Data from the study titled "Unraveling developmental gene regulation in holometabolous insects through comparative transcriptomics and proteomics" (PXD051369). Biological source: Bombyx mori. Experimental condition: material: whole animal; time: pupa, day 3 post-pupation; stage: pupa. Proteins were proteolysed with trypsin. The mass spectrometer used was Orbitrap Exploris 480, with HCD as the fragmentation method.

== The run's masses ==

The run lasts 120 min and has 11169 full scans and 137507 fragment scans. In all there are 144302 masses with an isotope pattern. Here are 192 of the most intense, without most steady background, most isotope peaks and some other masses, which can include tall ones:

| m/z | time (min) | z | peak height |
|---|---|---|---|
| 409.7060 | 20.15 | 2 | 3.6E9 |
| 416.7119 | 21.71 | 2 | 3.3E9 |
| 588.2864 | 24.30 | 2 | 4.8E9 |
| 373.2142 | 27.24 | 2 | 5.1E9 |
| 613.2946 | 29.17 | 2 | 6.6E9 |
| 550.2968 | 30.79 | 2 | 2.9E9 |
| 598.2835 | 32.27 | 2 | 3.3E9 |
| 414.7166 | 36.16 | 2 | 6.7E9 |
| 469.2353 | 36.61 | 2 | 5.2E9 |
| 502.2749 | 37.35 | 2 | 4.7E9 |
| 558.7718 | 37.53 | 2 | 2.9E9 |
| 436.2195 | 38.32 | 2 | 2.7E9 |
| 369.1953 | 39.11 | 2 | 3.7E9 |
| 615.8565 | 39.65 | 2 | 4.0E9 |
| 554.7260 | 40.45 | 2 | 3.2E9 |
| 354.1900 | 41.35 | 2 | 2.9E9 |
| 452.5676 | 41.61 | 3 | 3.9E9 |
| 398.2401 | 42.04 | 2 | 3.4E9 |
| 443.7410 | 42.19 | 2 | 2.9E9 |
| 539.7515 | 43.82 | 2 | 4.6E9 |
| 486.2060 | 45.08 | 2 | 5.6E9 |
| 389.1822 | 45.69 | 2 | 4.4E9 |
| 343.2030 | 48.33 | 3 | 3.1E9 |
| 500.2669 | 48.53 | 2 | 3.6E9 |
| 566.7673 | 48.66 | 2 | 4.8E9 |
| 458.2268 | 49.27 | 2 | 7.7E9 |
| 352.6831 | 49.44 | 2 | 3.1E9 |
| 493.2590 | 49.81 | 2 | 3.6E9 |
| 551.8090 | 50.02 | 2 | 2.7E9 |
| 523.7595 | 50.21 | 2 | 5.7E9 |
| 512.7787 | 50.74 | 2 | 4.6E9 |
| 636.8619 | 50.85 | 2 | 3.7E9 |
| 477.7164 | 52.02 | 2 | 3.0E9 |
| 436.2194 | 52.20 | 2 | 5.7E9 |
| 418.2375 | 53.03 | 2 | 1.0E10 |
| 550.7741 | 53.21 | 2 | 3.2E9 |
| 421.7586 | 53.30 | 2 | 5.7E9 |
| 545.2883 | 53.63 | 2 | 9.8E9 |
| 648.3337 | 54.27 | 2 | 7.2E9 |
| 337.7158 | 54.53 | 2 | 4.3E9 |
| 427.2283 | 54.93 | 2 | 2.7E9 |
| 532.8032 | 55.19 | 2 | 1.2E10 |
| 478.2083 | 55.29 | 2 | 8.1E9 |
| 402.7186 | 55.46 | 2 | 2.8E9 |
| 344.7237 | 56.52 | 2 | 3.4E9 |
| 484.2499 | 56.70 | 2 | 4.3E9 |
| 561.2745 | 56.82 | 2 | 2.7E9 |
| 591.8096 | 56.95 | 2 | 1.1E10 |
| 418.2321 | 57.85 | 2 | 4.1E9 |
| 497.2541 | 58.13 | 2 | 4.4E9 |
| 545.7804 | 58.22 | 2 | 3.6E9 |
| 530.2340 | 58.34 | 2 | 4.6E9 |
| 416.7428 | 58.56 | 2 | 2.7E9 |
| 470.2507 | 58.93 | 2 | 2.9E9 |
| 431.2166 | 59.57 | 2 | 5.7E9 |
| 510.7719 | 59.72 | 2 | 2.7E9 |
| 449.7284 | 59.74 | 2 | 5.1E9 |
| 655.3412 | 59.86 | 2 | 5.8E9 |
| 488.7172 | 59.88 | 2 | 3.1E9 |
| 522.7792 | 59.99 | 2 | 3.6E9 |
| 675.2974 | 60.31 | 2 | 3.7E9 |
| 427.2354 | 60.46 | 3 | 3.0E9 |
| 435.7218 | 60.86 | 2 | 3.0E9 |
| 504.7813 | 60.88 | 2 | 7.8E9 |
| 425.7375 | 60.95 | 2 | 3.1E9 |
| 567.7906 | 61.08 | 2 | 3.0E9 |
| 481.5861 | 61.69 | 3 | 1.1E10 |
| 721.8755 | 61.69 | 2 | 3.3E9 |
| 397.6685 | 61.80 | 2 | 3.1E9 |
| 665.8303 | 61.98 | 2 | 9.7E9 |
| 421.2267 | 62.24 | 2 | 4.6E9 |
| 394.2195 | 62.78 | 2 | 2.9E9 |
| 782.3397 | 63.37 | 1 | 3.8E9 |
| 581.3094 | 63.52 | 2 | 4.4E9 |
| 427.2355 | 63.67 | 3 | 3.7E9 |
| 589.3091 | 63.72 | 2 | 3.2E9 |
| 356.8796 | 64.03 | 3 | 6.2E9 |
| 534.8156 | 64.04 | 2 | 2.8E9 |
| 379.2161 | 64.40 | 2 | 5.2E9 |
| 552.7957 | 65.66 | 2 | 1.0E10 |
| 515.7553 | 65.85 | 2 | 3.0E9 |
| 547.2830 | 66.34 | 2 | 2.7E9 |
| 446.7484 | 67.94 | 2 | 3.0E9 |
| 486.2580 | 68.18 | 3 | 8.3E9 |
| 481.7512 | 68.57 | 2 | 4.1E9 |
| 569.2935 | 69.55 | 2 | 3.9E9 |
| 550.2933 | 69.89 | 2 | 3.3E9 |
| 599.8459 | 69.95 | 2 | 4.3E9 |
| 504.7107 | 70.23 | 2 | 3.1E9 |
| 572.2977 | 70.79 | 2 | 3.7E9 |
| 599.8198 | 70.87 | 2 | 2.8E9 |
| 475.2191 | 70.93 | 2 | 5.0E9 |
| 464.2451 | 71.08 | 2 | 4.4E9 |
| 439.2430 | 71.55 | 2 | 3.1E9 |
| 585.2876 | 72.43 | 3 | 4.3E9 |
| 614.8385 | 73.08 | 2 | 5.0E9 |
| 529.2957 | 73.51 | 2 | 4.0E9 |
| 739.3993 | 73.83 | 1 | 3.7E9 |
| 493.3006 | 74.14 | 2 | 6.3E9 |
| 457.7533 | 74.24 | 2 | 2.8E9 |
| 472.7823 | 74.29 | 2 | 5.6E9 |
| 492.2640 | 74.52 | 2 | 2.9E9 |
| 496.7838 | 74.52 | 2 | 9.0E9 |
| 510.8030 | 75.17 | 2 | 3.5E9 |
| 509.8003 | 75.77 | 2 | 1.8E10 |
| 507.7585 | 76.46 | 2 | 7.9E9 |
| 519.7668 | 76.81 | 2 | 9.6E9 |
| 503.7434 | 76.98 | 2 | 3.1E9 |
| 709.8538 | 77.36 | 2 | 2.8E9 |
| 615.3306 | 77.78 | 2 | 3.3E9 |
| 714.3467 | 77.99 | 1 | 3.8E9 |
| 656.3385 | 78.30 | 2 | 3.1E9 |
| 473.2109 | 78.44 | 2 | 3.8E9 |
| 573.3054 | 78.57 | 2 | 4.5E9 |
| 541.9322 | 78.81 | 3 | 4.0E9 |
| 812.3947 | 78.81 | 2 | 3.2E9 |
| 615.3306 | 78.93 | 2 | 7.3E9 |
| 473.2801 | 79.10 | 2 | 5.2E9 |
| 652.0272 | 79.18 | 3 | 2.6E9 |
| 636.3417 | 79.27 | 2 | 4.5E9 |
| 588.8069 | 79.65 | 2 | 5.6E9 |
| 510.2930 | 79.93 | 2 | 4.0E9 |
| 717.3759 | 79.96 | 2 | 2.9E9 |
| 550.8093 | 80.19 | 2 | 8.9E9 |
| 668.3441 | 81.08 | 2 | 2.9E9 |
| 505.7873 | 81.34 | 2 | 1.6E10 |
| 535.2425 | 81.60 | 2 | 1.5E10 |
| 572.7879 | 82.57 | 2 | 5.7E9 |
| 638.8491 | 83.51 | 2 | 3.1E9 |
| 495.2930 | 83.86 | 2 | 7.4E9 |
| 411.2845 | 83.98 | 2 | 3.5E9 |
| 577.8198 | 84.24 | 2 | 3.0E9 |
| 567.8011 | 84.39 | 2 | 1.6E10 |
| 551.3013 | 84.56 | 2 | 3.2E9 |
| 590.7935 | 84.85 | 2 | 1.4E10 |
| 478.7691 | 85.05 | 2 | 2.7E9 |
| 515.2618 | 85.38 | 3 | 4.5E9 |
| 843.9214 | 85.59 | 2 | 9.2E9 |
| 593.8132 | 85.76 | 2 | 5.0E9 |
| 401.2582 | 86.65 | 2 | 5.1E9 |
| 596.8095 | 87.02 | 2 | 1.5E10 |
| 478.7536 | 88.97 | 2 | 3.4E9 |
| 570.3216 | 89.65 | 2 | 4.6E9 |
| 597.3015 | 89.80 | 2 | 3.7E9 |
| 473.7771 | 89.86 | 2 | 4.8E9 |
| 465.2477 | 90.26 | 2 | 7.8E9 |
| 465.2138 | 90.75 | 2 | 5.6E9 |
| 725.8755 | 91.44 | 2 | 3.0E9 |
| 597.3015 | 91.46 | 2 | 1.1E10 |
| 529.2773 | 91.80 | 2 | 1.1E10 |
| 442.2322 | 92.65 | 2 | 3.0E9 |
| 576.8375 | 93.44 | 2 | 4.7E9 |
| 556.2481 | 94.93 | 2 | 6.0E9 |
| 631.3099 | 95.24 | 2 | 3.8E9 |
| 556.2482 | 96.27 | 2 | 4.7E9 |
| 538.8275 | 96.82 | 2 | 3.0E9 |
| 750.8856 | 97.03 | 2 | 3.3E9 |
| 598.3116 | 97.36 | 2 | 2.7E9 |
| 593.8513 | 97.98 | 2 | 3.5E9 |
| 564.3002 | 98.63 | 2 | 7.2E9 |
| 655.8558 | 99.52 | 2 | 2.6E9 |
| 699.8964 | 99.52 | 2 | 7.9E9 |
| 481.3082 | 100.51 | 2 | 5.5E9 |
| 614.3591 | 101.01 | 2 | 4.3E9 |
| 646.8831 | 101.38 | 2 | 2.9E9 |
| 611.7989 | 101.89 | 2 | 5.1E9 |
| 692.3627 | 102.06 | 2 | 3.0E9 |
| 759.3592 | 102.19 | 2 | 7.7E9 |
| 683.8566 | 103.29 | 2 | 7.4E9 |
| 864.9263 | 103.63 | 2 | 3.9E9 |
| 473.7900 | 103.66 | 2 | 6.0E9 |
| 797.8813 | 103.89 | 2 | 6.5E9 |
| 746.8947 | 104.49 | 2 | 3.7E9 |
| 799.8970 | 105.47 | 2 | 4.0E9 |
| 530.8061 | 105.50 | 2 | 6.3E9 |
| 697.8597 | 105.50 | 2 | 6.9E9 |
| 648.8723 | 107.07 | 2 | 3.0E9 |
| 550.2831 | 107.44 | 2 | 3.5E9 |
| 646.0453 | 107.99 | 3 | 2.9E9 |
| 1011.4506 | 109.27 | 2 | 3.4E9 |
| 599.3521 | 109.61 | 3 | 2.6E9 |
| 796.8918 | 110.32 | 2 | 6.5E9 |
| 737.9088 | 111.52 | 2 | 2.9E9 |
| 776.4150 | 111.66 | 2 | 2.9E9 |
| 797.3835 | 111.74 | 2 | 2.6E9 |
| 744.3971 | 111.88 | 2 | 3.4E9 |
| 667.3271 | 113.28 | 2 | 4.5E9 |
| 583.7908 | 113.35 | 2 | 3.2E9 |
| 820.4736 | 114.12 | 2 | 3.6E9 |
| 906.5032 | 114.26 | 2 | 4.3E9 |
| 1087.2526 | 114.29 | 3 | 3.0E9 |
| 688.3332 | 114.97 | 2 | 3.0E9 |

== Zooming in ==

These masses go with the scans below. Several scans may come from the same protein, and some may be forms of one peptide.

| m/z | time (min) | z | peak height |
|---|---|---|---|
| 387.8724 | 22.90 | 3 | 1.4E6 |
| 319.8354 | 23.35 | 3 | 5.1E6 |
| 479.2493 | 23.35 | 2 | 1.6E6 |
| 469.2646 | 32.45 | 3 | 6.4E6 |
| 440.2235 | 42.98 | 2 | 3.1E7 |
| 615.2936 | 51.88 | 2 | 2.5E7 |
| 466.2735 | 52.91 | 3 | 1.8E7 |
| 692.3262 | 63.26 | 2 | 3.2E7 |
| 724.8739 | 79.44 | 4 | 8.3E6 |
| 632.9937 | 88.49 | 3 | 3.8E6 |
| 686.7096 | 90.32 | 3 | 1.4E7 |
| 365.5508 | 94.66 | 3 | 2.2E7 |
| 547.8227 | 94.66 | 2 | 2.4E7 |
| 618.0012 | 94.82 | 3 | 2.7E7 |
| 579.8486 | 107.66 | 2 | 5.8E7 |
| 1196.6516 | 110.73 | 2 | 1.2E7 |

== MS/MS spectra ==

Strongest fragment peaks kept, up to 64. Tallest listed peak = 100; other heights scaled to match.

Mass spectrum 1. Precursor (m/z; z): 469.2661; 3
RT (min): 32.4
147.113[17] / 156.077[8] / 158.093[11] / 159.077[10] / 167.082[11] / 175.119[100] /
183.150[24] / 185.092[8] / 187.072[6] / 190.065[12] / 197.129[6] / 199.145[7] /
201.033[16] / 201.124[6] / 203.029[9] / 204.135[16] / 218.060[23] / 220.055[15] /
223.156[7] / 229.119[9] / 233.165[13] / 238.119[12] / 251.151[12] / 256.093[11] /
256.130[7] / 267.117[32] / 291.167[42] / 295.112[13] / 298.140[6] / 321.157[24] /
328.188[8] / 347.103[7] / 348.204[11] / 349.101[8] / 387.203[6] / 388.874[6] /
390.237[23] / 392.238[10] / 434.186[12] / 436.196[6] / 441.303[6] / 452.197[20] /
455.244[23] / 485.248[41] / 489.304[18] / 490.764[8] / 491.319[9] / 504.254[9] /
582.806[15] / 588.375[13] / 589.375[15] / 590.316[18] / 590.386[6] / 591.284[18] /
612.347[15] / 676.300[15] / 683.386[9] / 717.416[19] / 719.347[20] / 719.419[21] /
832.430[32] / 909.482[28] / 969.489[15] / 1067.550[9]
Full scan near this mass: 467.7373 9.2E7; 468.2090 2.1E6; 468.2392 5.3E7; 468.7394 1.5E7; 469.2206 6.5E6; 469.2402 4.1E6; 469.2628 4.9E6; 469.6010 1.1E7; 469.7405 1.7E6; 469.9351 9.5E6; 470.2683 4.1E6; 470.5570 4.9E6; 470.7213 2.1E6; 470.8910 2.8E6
What each peak is:
- y1-17, 158.093
- y1, 175.119
- internal-PSA-18, 238.119
- internal-PSA, 256.130
- internal-APE, 298.140
- y3, 387.203
- y11(3+), 388.874
- y8(2+), 455.244
- y9(2+), 490.764
- y11(2+), 582.806
- y5, 612.347
- y6, 683.386
- y8, 909.482
- y10, 1067.550
Candidate: LKPSAPEAPKPDR, 0.99
Likely also present: GC(+57.02)EVVVSGK (2+, m/z 467.74): y1 147.113, y2 204.135, b2 218.060, y3 291.167, b3 347.103, y4 390.237, y5 489.304, y6 588.375, y7 717.416

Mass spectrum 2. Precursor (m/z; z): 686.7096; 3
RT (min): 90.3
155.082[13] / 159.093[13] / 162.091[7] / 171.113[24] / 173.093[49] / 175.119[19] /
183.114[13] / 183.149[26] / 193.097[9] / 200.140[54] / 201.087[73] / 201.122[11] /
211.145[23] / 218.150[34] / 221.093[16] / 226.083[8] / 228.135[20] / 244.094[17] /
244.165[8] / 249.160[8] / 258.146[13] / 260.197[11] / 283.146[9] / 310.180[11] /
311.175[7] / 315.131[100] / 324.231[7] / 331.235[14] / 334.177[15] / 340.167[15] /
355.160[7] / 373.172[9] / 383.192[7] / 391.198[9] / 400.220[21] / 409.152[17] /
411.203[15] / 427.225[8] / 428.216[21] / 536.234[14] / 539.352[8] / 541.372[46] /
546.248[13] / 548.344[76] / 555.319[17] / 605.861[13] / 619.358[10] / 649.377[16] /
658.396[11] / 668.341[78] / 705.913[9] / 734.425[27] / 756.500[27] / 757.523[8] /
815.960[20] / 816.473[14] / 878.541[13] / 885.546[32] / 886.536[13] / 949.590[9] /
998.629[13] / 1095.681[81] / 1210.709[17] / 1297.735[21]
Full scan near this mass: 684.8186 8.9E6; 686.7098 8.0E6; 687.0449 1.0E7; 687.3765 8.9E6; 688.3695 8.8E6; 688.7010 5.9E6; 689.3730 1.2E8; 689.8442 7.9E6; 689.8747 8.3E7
What each peak is:
- internal-GL, 171.113
- a2, 173.093
- internal-PL-28, 183.149
- internal-YG-28, 193.097
- y2-18, 200.140
- b2, 201.087
- y2-17, 201.122
- internal-PL, 211.145
- y2, 218.150
- internal-YG, 221.093
- internal-EN-18, 226.083
- internal-NL, 228.135
- internal-EN, 244.094
- internal-GLS, 258.146
- b3, 315.131
- internal-PII, 324.231
- y3, 331.235
- internal-LYG, 334.177
- internal-GLSD, 373.172
- internal-NLY, 391.198
- a4, 400.220
- b4, 428.216
- y5, 541.372
- y10(2+), 548.344
- internal-PLESK, 555.319
- y11(2+), 605.861
- y12(2+), 649.377
- y13(2+), 705.913
- y14(2+), 734.425
- y7, 756.500
- y15(2+), 815.960
- y8, 885.546
- y9, 998.629
- y10, 1095.681
- y11, 1210.709
- y12, 1297.735
Candidate: AENLYGLSDPLESKPIIAK, 0.99

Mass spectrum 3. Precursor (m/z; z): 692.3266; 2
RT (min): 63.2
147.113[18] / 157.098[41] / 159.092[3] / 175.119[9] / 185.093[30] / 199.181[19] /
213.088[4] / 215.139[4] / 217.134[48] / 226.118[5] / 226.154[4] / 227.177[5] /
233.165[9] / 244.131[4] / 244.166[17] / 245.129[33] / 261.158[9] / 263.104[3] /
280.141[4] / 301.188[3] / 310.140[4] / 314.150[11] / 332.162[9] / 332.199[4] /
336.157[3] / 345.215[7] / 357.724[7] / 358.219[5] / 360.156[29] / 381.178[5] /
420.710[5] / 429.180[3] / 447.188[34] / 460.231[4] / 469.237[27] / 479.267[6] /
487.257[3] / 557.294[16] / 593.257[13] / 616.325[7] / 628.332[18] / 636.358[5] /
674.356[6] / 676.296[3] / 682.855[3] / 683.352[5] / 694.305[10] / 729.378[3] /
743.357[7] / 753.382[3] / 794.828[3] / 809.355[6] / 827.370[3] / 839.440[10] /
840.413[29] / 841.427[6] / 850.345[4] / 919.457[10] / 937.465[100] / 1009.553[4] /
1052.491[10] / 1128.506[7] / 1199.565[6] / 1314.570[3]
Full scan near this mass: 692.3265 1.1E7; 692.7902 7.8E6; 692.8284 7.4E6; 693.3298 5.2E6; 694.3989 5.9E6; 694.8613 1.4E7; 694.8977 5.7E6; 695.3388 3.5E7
What each peak is:
- y1, 147.113
- a2, 157.098
- b2, 185.093
- internal-DP, 213.088
- internal-PF-28, 217.134
- y2-18, 226.154
- y2, 244.166
- internal-PF, 245.129
- internal-FD, 263.104
- internal-DPP, 310.140
- b3-18, 314.150
- b3, 332.162
- y3, 345.215
- internal-PFD, 360.156
- internal-PPDA, 381.178
- y8(2+), 420.710
- b4-18, 429.180
- b4, 447.188
- y9-18(2+), 460.231
- y9(2+), 469.237
- y5, 557.294
- internal-PPDAPD, 593.257
- y6, 628.332
- y7, 743.357
- b8-18, 809.355
- y8, 840.413
- y9-18, 919.457
- y9, 937.465
- y10, 1052.491
- y11, 1199.565
Candidate: SPFDPPDAPDTPK, 0.99

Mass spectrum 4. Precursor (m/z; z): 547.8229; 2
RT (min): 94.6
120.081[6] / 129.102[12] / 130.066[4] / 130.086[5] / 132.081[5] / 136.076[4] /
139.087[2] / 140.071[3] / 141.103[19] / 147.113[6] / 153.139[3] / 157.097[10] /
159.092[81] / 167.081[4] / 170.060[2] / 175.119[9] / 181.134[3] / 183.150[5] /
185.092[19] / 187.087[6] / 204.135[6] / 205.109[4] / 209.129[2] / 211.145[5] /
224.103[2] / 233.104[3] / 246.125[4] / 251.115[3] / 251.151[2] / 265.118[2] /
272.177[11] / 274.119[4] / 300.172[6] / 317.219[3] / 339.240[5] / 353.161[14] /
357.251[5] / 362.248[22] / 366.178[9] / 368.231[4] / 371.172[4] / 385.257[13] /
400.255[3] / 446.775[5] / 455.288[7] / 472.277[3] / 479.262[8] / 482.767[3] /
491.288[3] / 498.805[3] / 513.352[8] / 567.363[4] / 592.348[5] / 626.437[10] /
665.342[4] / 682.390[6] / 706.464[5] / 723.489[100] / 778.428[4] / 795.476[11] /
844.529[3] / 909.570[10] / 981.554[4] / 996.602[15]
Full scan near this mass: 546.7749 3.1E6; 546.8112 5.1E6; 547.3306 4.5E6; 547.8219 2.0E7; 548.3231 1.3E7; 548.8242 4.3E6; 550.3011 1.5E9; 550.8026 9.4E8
What each peak is:
- y1-18, 129.102
- y1-17, 130.086
- y1, 147.113
- imm W, 159.092
- y2, 204.135
- a2, 272.177
- b2, 300.172
- y3, 317.219
- internal-LDH, 366.178
- a3, 385.257
- internal-LDHL, 479.262
- y8-17(2+), 482.767
- y5, 567.363
- b5, 665.342
- y6, 682.390
- b6, 778.428
- y7, 795.476
- y8, 981.554
Candidate: LWLDHLIGK, 0.99

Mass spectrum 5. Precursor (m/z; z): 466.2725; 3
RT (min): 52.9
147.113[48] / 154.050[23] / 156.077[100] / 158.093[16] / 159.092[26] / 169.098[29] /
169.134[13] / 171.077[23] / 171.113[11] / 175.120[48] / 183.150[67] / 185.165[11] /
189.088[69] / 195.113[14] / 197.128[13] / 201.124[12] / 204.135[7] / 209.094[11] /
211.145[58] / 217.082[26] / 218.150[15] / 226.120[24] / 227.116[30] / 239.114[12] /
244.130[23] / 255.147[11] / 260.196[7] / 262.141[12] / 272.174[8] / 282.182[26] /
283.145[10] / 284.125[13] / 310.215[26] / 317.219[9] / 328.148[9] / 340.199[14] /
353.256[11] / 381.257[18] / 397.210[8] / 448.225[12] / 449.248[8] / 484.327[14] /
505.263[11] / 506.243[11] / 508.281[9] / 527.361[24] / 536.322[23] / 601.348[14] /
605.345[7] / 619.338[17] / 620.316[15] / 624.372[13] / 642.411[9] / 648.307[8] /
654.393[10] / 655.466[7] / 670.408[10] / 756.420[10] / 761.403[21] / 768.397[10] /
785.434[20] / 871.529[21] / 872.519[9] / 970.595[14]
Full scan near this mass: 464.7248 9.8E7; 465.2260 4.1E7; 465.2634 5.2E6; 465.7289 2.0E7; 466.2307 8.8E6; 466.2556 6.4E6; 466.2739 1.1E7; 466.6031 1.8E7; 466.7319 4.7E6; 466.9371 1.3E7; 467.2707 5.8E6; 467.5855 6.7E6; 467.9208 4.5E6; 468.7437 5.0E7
What each peak is:
- y1, 147.113
- a2, 189.088
- y2-17, 201.124
- b2, 217.082
- y2, 218.150
- y3, 317.219
- b5-18, 508.281
- y5, 527.361
- y8, 871.529
- y9, 970.595
Candidate: SEPLVTDKPIVAK, 0.99

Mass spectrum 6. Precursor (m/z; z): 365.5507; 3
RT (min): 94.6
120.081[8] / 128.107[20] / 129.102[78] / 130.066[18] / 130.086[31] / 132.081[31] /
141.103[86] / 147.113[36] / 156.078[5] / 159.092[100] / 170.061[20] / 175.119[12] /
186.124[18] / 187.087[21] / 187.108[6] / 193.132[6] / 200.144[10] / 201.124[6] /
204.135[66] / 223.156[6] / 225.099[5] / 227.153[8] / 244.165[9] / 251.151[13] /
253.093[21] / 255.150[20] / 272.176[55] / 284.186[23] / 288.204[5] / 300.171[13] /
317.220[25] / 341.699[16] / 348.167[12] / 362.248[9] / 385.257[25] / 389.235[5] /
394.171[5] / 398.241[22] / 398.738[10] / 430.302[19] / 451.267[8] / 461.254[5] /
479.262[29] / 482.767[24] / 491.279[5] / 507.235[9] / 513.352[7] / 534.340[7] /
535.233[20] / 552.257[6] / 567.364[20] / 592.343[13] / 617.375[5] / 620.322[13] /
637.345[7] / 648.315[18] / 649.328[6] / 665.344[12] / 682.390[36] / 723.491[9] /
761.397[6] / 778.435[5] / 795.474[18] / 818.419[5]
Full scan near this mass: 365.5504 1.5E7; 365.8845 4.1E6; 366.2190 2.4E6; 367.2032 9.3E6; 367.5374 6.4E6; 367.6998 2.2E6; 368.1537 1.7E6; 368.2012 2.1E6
The same neutral mass as scan 4, in a different charge state and at about the same time. The peaks in common include that scan's b5, b6, y1, y2, y3, y5, y6 and y7.
What each peak is:
- y1-18, 129.102
- y1-17, 130.086
- y1, 147.113
- imm W, 159.092
- y2-18, 186.124
- y2-17, 187.108
- y2, 204.135
- internal-HL-28, 223.156
- internal-DH-28, 225.099
- internal-HL, 251.151
- internal-DH, 253.093
- a2, 272.176
- y5(2+), 284.186
- b2, 300.171
- y3, 317.220
- y6(2+), 341.699
- a3, 385.257
- y7-18(2+), 389.235
- y7(2+), 398.241
- y4, 430.302
- internal-LDHL, 479.262
- y8-17(2+), 482.767
- y8(2+), 491.279
- internal-WLDH, 552.257
- y5, 567.364
- a5, 637.345
- b5, 665.344
- y6, 682.390
- b6, 778.435
- y7, 795.474
Candidate: LWLDHLIGK, 0.99

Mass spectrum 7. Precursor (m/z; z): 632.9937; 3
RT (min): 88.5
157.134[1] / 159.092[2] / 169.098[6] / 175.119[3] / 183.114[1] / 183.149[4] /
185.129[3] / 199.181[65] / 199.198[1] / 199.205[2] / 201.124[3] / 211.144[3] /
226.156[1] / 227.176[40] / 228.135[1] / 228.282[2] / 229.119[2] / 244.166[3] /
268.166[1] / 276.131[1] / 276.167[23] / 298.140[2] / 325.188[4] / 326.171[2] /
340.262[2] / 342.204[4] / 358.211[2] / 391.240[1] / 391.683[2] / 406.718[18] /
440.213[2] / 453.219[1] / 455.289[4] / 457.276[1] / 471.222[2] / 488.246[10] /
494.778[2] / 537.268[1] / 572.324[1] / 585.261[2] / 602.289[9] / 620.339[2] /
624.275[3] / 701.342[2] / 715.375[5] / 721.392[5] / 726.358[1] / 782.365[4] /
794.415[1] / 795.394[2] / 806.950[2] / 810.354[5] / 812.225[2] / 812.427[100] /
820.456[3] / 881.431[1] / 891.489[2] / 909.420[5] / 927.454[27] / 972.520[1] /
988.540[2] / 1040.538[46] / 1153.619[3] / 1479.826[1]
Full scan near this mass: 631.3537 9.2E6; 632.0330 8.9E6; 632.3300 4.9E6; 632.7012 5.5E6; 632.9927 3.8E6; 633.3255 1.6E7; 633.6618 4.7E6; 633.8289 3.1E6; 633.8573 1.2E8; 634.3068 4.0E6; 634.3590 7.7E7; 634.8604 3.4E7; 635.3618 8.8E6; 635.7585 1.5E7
What each peak is:
- imm W, 159.092
- a2, 201.124
- y2-18, 226.156
- b2, 229.119
- y2, 244.166
- b3-18, 298.140
- y3, 358.211
- y4, 457.276
- y9(2+), 494.778
- y5, 620.339
- b7, 624.275
- y6, 721.392
- b8, 810.354
- y7, 820.456
- a9, 881.431
- y8, 891.489
- b9, 909.420
- y9, 988.540
Candidate: DLSHGGGWVPAVTYVNPK, 0.90

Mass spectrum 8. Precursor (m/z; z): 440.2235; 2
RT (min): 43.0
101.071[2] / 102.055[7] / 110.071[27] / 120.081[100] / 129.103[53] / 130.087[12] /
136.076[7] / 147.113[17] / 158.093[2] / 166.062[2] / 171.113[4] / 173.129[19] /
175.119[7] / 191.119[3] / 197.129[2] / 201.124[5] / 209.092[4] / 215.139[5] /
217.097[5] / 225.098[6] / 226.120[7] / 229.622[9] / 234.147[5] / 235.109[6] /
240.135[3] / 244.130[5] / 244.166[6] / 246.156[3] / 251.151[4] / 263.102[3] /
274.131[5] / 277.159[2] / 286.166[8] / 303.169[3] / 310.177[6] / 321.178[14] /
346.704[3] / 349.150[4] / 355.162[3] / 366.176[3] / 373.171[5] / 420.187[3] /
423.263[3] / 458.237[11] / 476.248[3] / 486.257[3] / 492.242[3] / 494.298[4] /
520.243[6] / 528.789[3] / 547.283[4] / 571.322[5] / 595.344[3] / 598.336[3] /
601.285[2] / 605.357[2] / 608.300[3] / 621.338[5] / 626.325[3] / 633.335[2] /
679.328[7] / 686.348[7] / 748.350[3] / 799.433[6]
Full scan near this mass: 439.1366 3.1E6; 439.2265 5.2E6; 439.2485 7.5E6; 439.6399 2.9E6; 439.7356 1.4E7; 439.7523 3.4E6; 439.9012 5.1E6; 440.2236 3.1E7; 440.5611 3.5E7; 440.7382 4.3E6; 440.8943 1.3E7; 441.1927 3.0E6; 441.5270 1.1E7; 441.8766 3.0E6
What each peak is:
- imm F, 120.081
- y1-18, 129.103
- y1-17, 130.087
- y1, 147.113
- a2, 173.129
- b2, 201.124
- y2, 244.166
- b5-18, 458.237
- b5, 476.248
- y6, 679.328
Candidate: TVAGFC(+57.02)PK, 0.95

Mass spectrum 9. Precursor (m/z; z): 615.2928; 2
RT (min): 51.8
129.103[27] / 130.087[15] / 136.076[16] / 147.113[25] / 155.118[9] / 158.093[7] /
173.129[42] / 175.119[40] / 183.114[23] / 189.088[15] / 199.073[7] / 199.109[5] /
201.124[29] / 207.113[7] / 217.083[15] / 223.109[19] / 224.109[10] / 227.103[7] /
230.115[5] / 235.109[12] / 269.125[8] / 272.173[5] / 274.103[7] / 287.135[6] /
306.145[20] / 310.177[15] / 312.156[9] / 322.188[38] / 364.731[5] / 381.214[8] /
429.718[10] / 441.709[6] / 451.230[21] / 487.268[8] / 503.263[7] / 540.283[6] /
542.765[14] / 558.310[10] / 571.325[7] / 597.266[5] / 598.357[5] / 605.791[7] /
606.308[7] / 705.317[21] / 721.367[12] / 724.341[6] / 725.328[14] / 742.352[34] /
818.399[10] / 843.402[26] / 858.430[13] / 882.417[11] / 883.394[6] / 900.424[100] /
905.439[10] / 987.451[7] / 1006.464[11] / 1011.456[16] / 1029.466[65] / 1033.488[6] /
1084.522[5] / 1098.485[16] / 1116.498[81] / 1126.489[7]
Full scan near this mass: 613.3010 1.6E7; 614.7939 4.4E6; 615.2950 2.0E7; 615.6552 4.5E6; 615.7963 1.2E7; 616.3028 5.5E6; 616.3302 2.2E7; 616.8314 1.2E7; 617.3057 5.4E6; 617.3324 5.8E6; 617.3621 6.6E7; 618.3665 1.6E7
What each peak is:
- imm Y, 136.076
- y1-17, 158.093
- a2, 173.129
- y1, 175.119
- b2-18, 183.114
- internal-SE-28, 189.088
- internal-SE-18, 199.073
- b2, 201.124
- internal-SE, 217.083
- internal-TQ, 230.115
- internal-GTQ-18, 269.125
- internal-SEG, 274.103
- internal-GTQ, 287.135
- b3-18, 312.156
- y2, 322.188
- y7-18(2+), 441.709
- y3, 451.230
- y4-17, 597.266
- y5-18, 724.341
- y5-17, 725.328
- y5, 742.352
- y6, 843.402
- y7-18, 882.417
- y7-17, 883.394
- y7, 900.424
- y8-18, 1011.456
- y8, 1029.466
- y9-18, 1098.485
- y9, 1116.498
Candidate: LSEGTQYEFR, 0.99

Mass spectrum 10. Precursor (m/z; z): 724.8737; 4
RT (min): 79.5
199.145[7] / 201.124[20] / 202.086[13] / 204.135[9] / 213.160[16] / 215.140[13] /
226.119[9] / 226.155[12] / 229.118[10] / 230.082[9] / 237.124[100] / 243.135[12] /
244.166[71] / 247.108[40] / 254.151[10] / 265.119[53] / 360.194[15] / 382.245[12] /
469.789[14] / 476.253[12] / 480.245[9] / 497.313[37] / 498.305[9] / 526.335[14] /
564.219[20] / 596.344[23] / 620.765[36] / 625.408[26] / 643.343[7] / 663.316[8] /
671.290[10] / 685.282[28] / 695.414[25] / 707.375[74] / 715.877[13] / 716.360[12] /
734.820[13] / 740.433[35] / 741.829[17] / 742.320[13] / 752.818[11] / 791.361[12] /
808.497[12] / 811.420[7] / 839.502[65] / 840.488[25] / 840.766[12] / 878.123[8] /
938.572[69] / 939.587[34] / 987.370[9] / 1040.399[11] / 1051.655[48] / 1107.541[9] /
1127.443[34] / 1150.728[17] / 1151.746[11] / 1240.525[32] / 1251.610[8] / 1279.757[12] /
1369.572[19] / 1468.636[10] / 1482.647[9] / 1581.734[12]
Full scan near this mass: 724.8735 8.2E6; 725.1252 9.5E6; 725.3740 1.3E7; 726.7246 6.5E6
What each peak is:
- internal-VV, 199.145
- internal-IS, 201.124
- internal-VI, 213.160
- internal-TI, 215.140
- y2-18, 226.155
- internal-DI, 229.118
- a2, 237.124
- internal-IE, 243.135
- y2, 244.166
- b2-18, 247.108
- internal-PGV, 254.151
- b2, 265.119
- b3-18, 360.194
- y4-18, 382.245
- y9(2+), 469.789
- y5, 497.313
- y10(2+), 526.335
- y6, 625.408
- y7, 740.433
- b15(2+), 752.818
- b8-17, 791.361
- y24(3+), 811.420
- y8, 839.502
- y26(3+), 878.123
- y9, 938.572
- y10, 1051.655
- y11, 1150.728
- y12, 1279.757
Candidate: YTISASNAHGNDSADIEVIVVDKPGVPK, 0.90

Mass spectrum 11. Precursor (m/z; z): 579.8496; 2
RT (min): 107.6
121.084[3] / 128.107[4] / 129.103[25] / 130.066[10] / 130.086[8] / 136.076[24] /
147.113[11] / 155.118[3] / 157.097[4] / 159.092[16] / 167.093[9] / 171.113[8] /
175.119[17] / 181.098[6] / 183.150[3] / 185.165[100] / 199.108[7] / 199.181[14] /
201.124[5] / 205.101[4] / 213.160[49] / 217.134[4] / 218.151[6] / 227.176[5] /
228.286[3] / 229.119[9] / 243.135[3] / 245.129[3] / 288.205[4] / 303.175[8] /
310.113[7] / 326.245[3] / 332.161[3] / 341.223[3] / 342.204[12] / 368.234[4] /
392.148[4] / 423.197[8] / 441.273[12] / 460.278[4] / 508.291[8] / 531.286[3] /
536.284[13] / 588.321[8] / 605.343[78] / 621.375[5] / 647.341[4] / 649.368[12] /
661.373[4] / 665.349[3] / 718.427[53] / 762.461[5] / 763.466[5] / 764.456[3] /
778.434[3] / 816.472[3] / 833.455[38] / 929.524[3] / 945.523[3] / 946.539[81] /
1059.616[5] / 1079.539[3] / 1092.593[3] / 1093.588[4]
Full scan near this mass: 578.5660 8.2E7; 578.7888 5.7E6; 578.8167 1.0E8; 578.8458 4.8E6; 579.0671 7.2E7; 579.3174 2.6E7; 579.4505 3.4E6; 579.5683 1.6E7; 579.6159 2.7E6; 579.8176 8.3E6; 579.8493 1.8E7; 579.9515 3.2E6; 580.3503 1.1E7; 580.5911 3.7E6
What each peak is:
- y1, 175.119
- a2, 185.165
- internal-IL-28, 199.181
- internal-LD-28, 201.124
- b2, 213.160
- internal-PF-28, 217.134
- internal-IL, 227.176
- internal-LD, 229.119
- internal-PF, 245.129
- y5(2+), 303.175
- b3, 326.245
- internal-PFS, 332.161
- internal-ILD, 342.204
- b4, 441.273
- y4, 508.291
- y5-17, 588.321
- y5, 605.343
- y6, 718.427
- y7, 833.455
- y8, 946.539
- y9, 1059.616
Candidate: VILDIPFSVR, 0.99

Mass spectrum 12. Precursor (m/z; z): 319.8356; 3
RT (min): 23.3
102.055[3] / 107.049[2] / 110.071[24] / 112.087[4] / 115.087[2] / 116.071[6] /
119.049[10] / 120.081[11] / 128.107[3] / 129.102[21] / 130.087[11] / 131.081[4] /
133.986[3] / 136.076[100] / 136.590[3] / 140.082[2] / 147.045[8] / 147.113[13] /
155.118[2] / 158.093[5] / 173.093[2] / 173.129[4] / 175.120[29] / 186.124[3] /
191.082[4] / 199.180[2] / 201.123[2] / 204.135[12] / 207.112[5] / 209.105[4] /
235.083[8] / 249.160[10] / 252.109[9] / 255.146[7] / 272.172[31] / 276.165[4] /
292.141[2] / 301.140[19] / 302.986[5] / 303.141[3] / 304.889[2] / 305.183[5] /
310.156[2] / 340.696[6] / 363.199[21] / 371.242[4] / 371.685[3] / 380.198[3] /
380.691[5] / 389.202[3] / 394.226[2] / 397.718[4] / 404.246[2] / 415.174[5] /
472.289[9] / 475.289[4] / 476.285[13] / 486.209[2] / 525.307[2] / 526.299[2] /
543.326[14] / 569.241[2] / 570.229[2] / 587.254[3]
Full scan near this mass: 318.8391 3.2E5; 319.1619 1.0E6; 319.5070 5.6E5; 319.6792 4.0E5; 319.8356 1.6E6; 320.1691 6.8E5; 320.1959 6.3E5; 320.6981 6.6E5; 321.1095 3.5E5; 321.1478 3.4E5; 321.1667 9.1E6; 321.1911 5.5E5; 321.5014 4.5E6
What each peak is:
- imm H, 110.071
- imm R-17, 112.087
- imm Y, 136.076
- y2(2+), 136.590
- y1-17, 158.093
- internal-AT, 173.093
- internal-TV-28, 173.129
- y1, 175.120
- y3(2+), 186.124
- internal-TV, 201.123
- internal-HA, 209.105
- internal-NH, 252.109
- y2-17, 255.146
- y2, 272.172
- y6(2+), 340.696
- y3, 371.242
- y7-17(2+), 389.202
- y7(2+), 397.718
- b3, 415.174
- y4, 472.289
- b4, 486.209
- y5-17, 526.299
- y5, 543.326
- b5-18, 569.241
- b5-17, 570.229
- b5, 587.254
Candidate: YNHATVPR, 0.99

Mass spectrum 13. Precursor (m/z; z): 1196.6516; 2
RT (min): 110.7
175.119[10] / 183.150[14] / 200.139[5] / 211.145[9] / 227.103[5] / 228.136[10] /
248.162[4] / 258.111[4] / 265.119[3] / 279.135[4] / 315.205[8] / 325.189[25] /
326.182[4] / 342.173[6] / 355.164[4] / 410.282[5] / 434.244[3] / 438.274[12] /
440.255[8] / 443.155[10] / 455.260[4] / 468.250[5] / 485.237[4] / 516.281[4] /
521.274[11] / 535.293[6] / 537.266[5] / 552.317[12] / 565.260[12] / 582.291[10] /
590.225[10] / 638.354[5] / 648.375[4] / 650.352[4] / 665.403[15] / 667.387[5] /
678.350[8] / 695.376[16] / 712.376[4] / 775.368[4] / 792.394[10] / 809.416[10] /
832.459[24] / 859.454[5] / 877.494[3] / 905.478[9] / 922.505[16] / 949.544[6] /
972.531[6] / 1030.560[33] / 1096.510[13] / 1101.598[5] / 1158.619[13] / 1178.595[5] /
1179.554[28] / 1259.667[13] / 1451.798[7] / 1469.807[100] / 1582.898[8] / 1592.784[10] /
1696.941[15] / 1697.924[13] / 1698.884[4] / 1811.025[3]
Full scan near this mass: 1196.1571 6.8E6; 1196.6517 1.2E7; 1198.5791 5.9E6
What each peak is:
- internal-PI-28, 183.150
- internal-IN-28, 200.139
- internal-PI, 211.145
- internal-EP, 227.103
- internal-IN, 228.136
- y2, 248.162
- b3, 258.111
- internal-PIN, 325.189
- b4, 355.164
- y3, 434.244
- internal-PINI, 438.274
- a5, 440.255
- internal-ININ, 455.260
- b5, 468.250
- y4, 521.274
- internal-PININ, 552.317
- b6-17, 565.260
- b6, 582.291
- internal-PININI, 665.403
- b7-17, 678.350
- b7, 695.376
- b8-17, 792.394
- b8, 809.416
- y7, 832.459
- b9-17, 905.478
- b9, 922.505
- y9, 1030.560
- y10, 1101.598
- y11, 1158.619
- y12, 1259.667
- y14-18, 1451.798
- y14, 1469.807
- y15, 1582.898
- y16, 1696.941
Candidate: AGEPININIPITGAPTPTISWTK via the M+1 peak, 0.99

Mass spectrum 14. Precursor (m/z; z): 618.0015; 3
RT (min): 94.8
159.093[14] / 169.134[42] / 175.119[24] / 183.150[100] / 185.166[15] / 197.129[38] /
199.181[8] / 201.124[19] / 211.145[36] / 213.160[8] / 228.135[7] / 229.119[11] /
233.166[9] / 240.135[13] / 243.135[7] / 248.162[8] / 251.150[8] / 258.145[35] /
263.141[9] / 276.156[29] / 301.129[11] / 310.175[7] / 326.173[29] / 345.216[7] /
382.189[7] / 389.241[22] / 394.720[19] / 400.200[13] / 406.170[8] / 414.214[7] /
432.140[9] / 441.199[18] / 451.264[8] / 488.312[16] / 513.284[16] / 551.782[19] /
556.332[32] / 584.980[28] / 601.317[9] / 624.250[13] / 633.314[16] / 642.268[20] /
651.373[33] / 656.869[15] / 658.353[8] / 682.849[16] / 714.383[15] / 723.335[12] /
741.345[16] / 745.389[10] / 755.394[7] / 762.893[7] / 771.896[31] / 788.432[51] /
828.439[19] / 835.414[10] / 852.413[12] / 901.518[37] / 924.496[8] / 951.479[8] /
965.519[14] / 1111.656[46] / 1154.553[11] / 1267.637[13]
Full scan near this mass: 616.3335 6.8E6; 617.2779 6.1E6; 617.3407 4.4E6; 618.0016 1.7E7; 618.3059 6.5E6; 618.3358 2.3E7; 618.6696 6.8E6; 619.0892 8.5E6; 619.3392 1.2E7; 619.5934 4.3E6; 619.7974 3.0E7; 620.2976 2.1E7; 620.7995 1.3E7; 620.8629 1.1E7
What each peak is:
- a2, 169.134
- internal-PL-28, 183.150
- internal-VI-28, 185.166
- b2, 197.129
- internal-LD-28, 201.124
- internal-PL, 211.145
- internal-VI, 213.160
- internal-LD, 229.119
- internal-IE, 243.135
- internal-LH, 251.150
- y2-18, 258.145
- internal-YV, 263.141
- y2, 276.156
- internal-HY, 301.129
- internal-PLD, 326.173
- y3, 389.241
- y6(2+), 394.720
- internal-HYV, 400.200
- internal-LHY, 414.214
- internal-PLDD, 441.199
- y7(2+), 451.264
- y4, 488.312
- internal-LHYV, 513.284
- y9(2+), 556.332
- y16(3+), 584.980
- b12(2+), 601.317
- y5, 651.373
- y12(2+), 656.869
- b13(2+), 682.849
- y13(2+), 714.383
- b8-18, 723.335
- b8, 741.345
- y14-18(2+), 762.893
- y14(2+), 771.896
- y6, 788.432
- y15(2+), 828.439
- y7, 901.518
- b10, 951.479
- y9, 1111.656
Candidate: VPLDDGGSPILHYVIEK, 0.99

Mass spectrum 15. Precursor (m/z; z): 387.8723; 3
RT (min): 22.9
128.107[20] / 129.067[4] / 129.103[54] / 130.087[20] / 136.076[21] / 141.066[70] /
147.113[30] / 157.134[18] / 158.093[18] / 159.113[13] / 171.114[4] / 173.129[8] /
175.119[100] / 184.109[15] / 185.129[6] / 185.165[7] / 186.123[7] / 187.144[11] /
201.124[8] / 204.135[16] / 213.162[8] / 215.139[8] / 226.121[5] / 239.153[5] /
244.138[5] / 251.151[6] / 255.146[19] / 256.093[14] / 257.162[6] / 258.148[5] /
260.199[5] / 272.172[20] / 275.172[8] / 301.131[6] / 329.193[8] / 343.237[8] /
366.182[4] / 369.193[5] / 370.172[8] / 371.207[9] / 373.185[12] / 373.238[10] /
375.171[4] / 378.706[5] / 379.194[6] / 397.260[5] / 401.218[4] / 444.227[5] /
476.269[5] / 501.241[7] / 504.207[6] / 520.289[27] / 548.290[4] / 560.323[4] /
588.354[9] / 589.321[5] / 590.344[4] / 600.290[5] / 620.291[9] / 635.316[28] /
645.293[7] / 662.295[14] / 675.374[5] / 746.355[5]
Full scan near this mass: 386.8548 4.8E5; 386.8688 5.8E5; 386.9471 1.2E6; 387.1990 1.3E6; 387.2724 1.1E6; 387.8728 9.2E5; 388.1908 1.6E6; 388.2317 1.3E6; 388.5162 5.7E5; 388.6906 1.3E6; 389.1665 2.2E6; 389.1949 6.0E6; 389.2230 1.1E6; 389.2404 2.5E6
What each peak is: no ion series assigned
Candidate: unknown

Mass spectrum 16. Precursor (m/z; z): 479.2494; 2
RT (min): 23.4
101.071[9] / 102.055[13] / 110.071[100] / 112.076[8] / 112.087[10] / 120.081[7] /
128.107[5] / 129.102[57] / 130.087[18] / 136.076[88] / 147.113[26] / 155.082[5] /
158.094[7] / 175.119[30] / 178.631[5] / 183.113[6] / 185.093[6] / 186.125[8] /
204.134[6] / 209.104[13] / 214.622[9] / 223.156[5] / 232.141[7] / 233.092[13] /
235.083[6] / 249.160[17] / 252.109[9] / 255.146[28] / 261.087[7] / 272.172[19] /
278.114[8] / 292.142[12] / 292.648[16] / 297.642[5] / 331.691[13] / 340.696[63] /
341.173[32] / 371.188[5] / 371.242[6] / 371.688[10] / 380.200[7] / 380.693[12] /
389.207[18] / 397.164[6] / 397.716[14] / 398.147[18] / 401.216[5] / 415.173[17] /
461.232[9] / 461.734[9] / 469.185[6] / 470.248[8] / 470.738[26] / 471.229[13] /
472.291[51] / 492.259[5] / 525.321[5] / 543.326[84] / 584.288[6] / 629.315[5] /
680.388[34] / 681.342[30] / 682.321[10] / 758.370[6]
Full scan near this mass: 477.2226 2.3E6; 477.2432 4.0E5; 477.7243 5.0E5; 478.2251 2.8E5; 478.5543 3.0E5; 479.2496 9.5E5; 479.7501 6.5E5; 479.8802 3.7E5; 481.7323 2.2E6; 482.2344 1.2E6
The same neutral mass as scan 12, in a different charge state and at about the same time. The peaks in common include scan 12's b3, y1, y2, y3, y4, y5, y6(2+) and y7(2+).
What each peak is:
- imm H, 110.071
- imm R-17, 112.087
- imm Y, 136.076
- y1-17, 158.094
- y1, 175.119
- internal-HA, 209.104
- internal-NH, 252.109
- y2-17, 255.146
- b2-17, 261.087
- y2, 272.172
- b2, 278.114
- y6-18(2+), 331.691
- y6(2+), 340.696
- y3, 371.242
- y7-17(2+), 389.207
- b3-18, 397.164
- y7(2+), 397.716
- b3-17, 398.147
- b3, 415.173
- b4-17, 469.185
- prec-18(2+), 470.248
- prec-17(2+), 470.738
- y4, 472.291
- y5, 543.326
- y6, 680.388
Candidate: YNHATVPR, 0.99

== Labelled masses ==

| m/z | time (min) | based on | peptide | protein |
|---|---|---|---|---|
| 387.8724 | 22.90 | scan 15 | no label | - |
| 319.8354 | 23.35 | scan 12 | YNHATVPR | Hemolin (A0A8R2M820) |
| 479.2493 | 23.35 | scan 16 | YNHATVPR | Hemolin (A0A8R2M820) |
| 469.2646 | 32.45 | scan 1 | LKPSAPEAPKPDR | Hemolin (A0A8R2M820) |
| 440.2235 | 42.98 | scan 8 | TVAGFC(+57.02)PK | Hemolin (A0A8R2M820) |
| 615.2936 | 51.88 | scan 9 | LSEGTQYEFR | Hemolin (A0A8R2M820) |
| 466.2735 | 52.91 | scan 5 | SEPLVTDKPIVAK | Hemolin (A0A8R2M820) |
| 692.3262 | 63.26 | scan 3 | SPFDPPDAPDTPK | Hemolin (A0A8R2M820) |
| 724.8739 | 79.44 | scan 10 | YTISASNAHGNDSADIEVIVVDKPGVPK | Hemolin (A0A8R2M820) |
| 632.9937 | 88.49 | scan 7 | DLSHGGGWVPAVTYVNPK | Hemolin (A0A8R2M820) |
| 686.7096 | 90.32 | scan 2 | AENLYGLSDPLESKPIIAK | Hemolin (A0A8R2M820) |
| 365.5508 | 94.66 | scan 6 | LWLDHLIGK | Hemolin (A0A8R2M820) |
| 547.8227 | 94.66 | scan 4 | LWLDHLIGK | Hemolin (A0A8R2M820) |
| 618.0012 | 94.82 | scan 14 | VPLDDGGSPILHYVIEK | Hemolin (A0A8R2M820) |
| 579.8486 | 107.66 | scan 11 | VILDIPFSVR | Hemolin (A0A8R2M820) |
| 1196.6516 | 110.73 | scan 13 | AGEPININIPITGAPTPTISWTK via the M+1 peak | Hemolin (A0A8R2M820) |

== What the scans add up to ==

- Scans 1, 2, 3, 4, 5, 6, 7, 8, 9, 10, 11, 12, 13, 14 and 16: 13 peptides of Hemolin (A0A8R2M820). These scans cover residues 6581-6590, 6642-6658, 6954-6989, 6999-7011, 7120-7128, 7134-7156, 7191-7218, 7263-7270, 7290-7321 and 7412-7424 of its 9878 residues.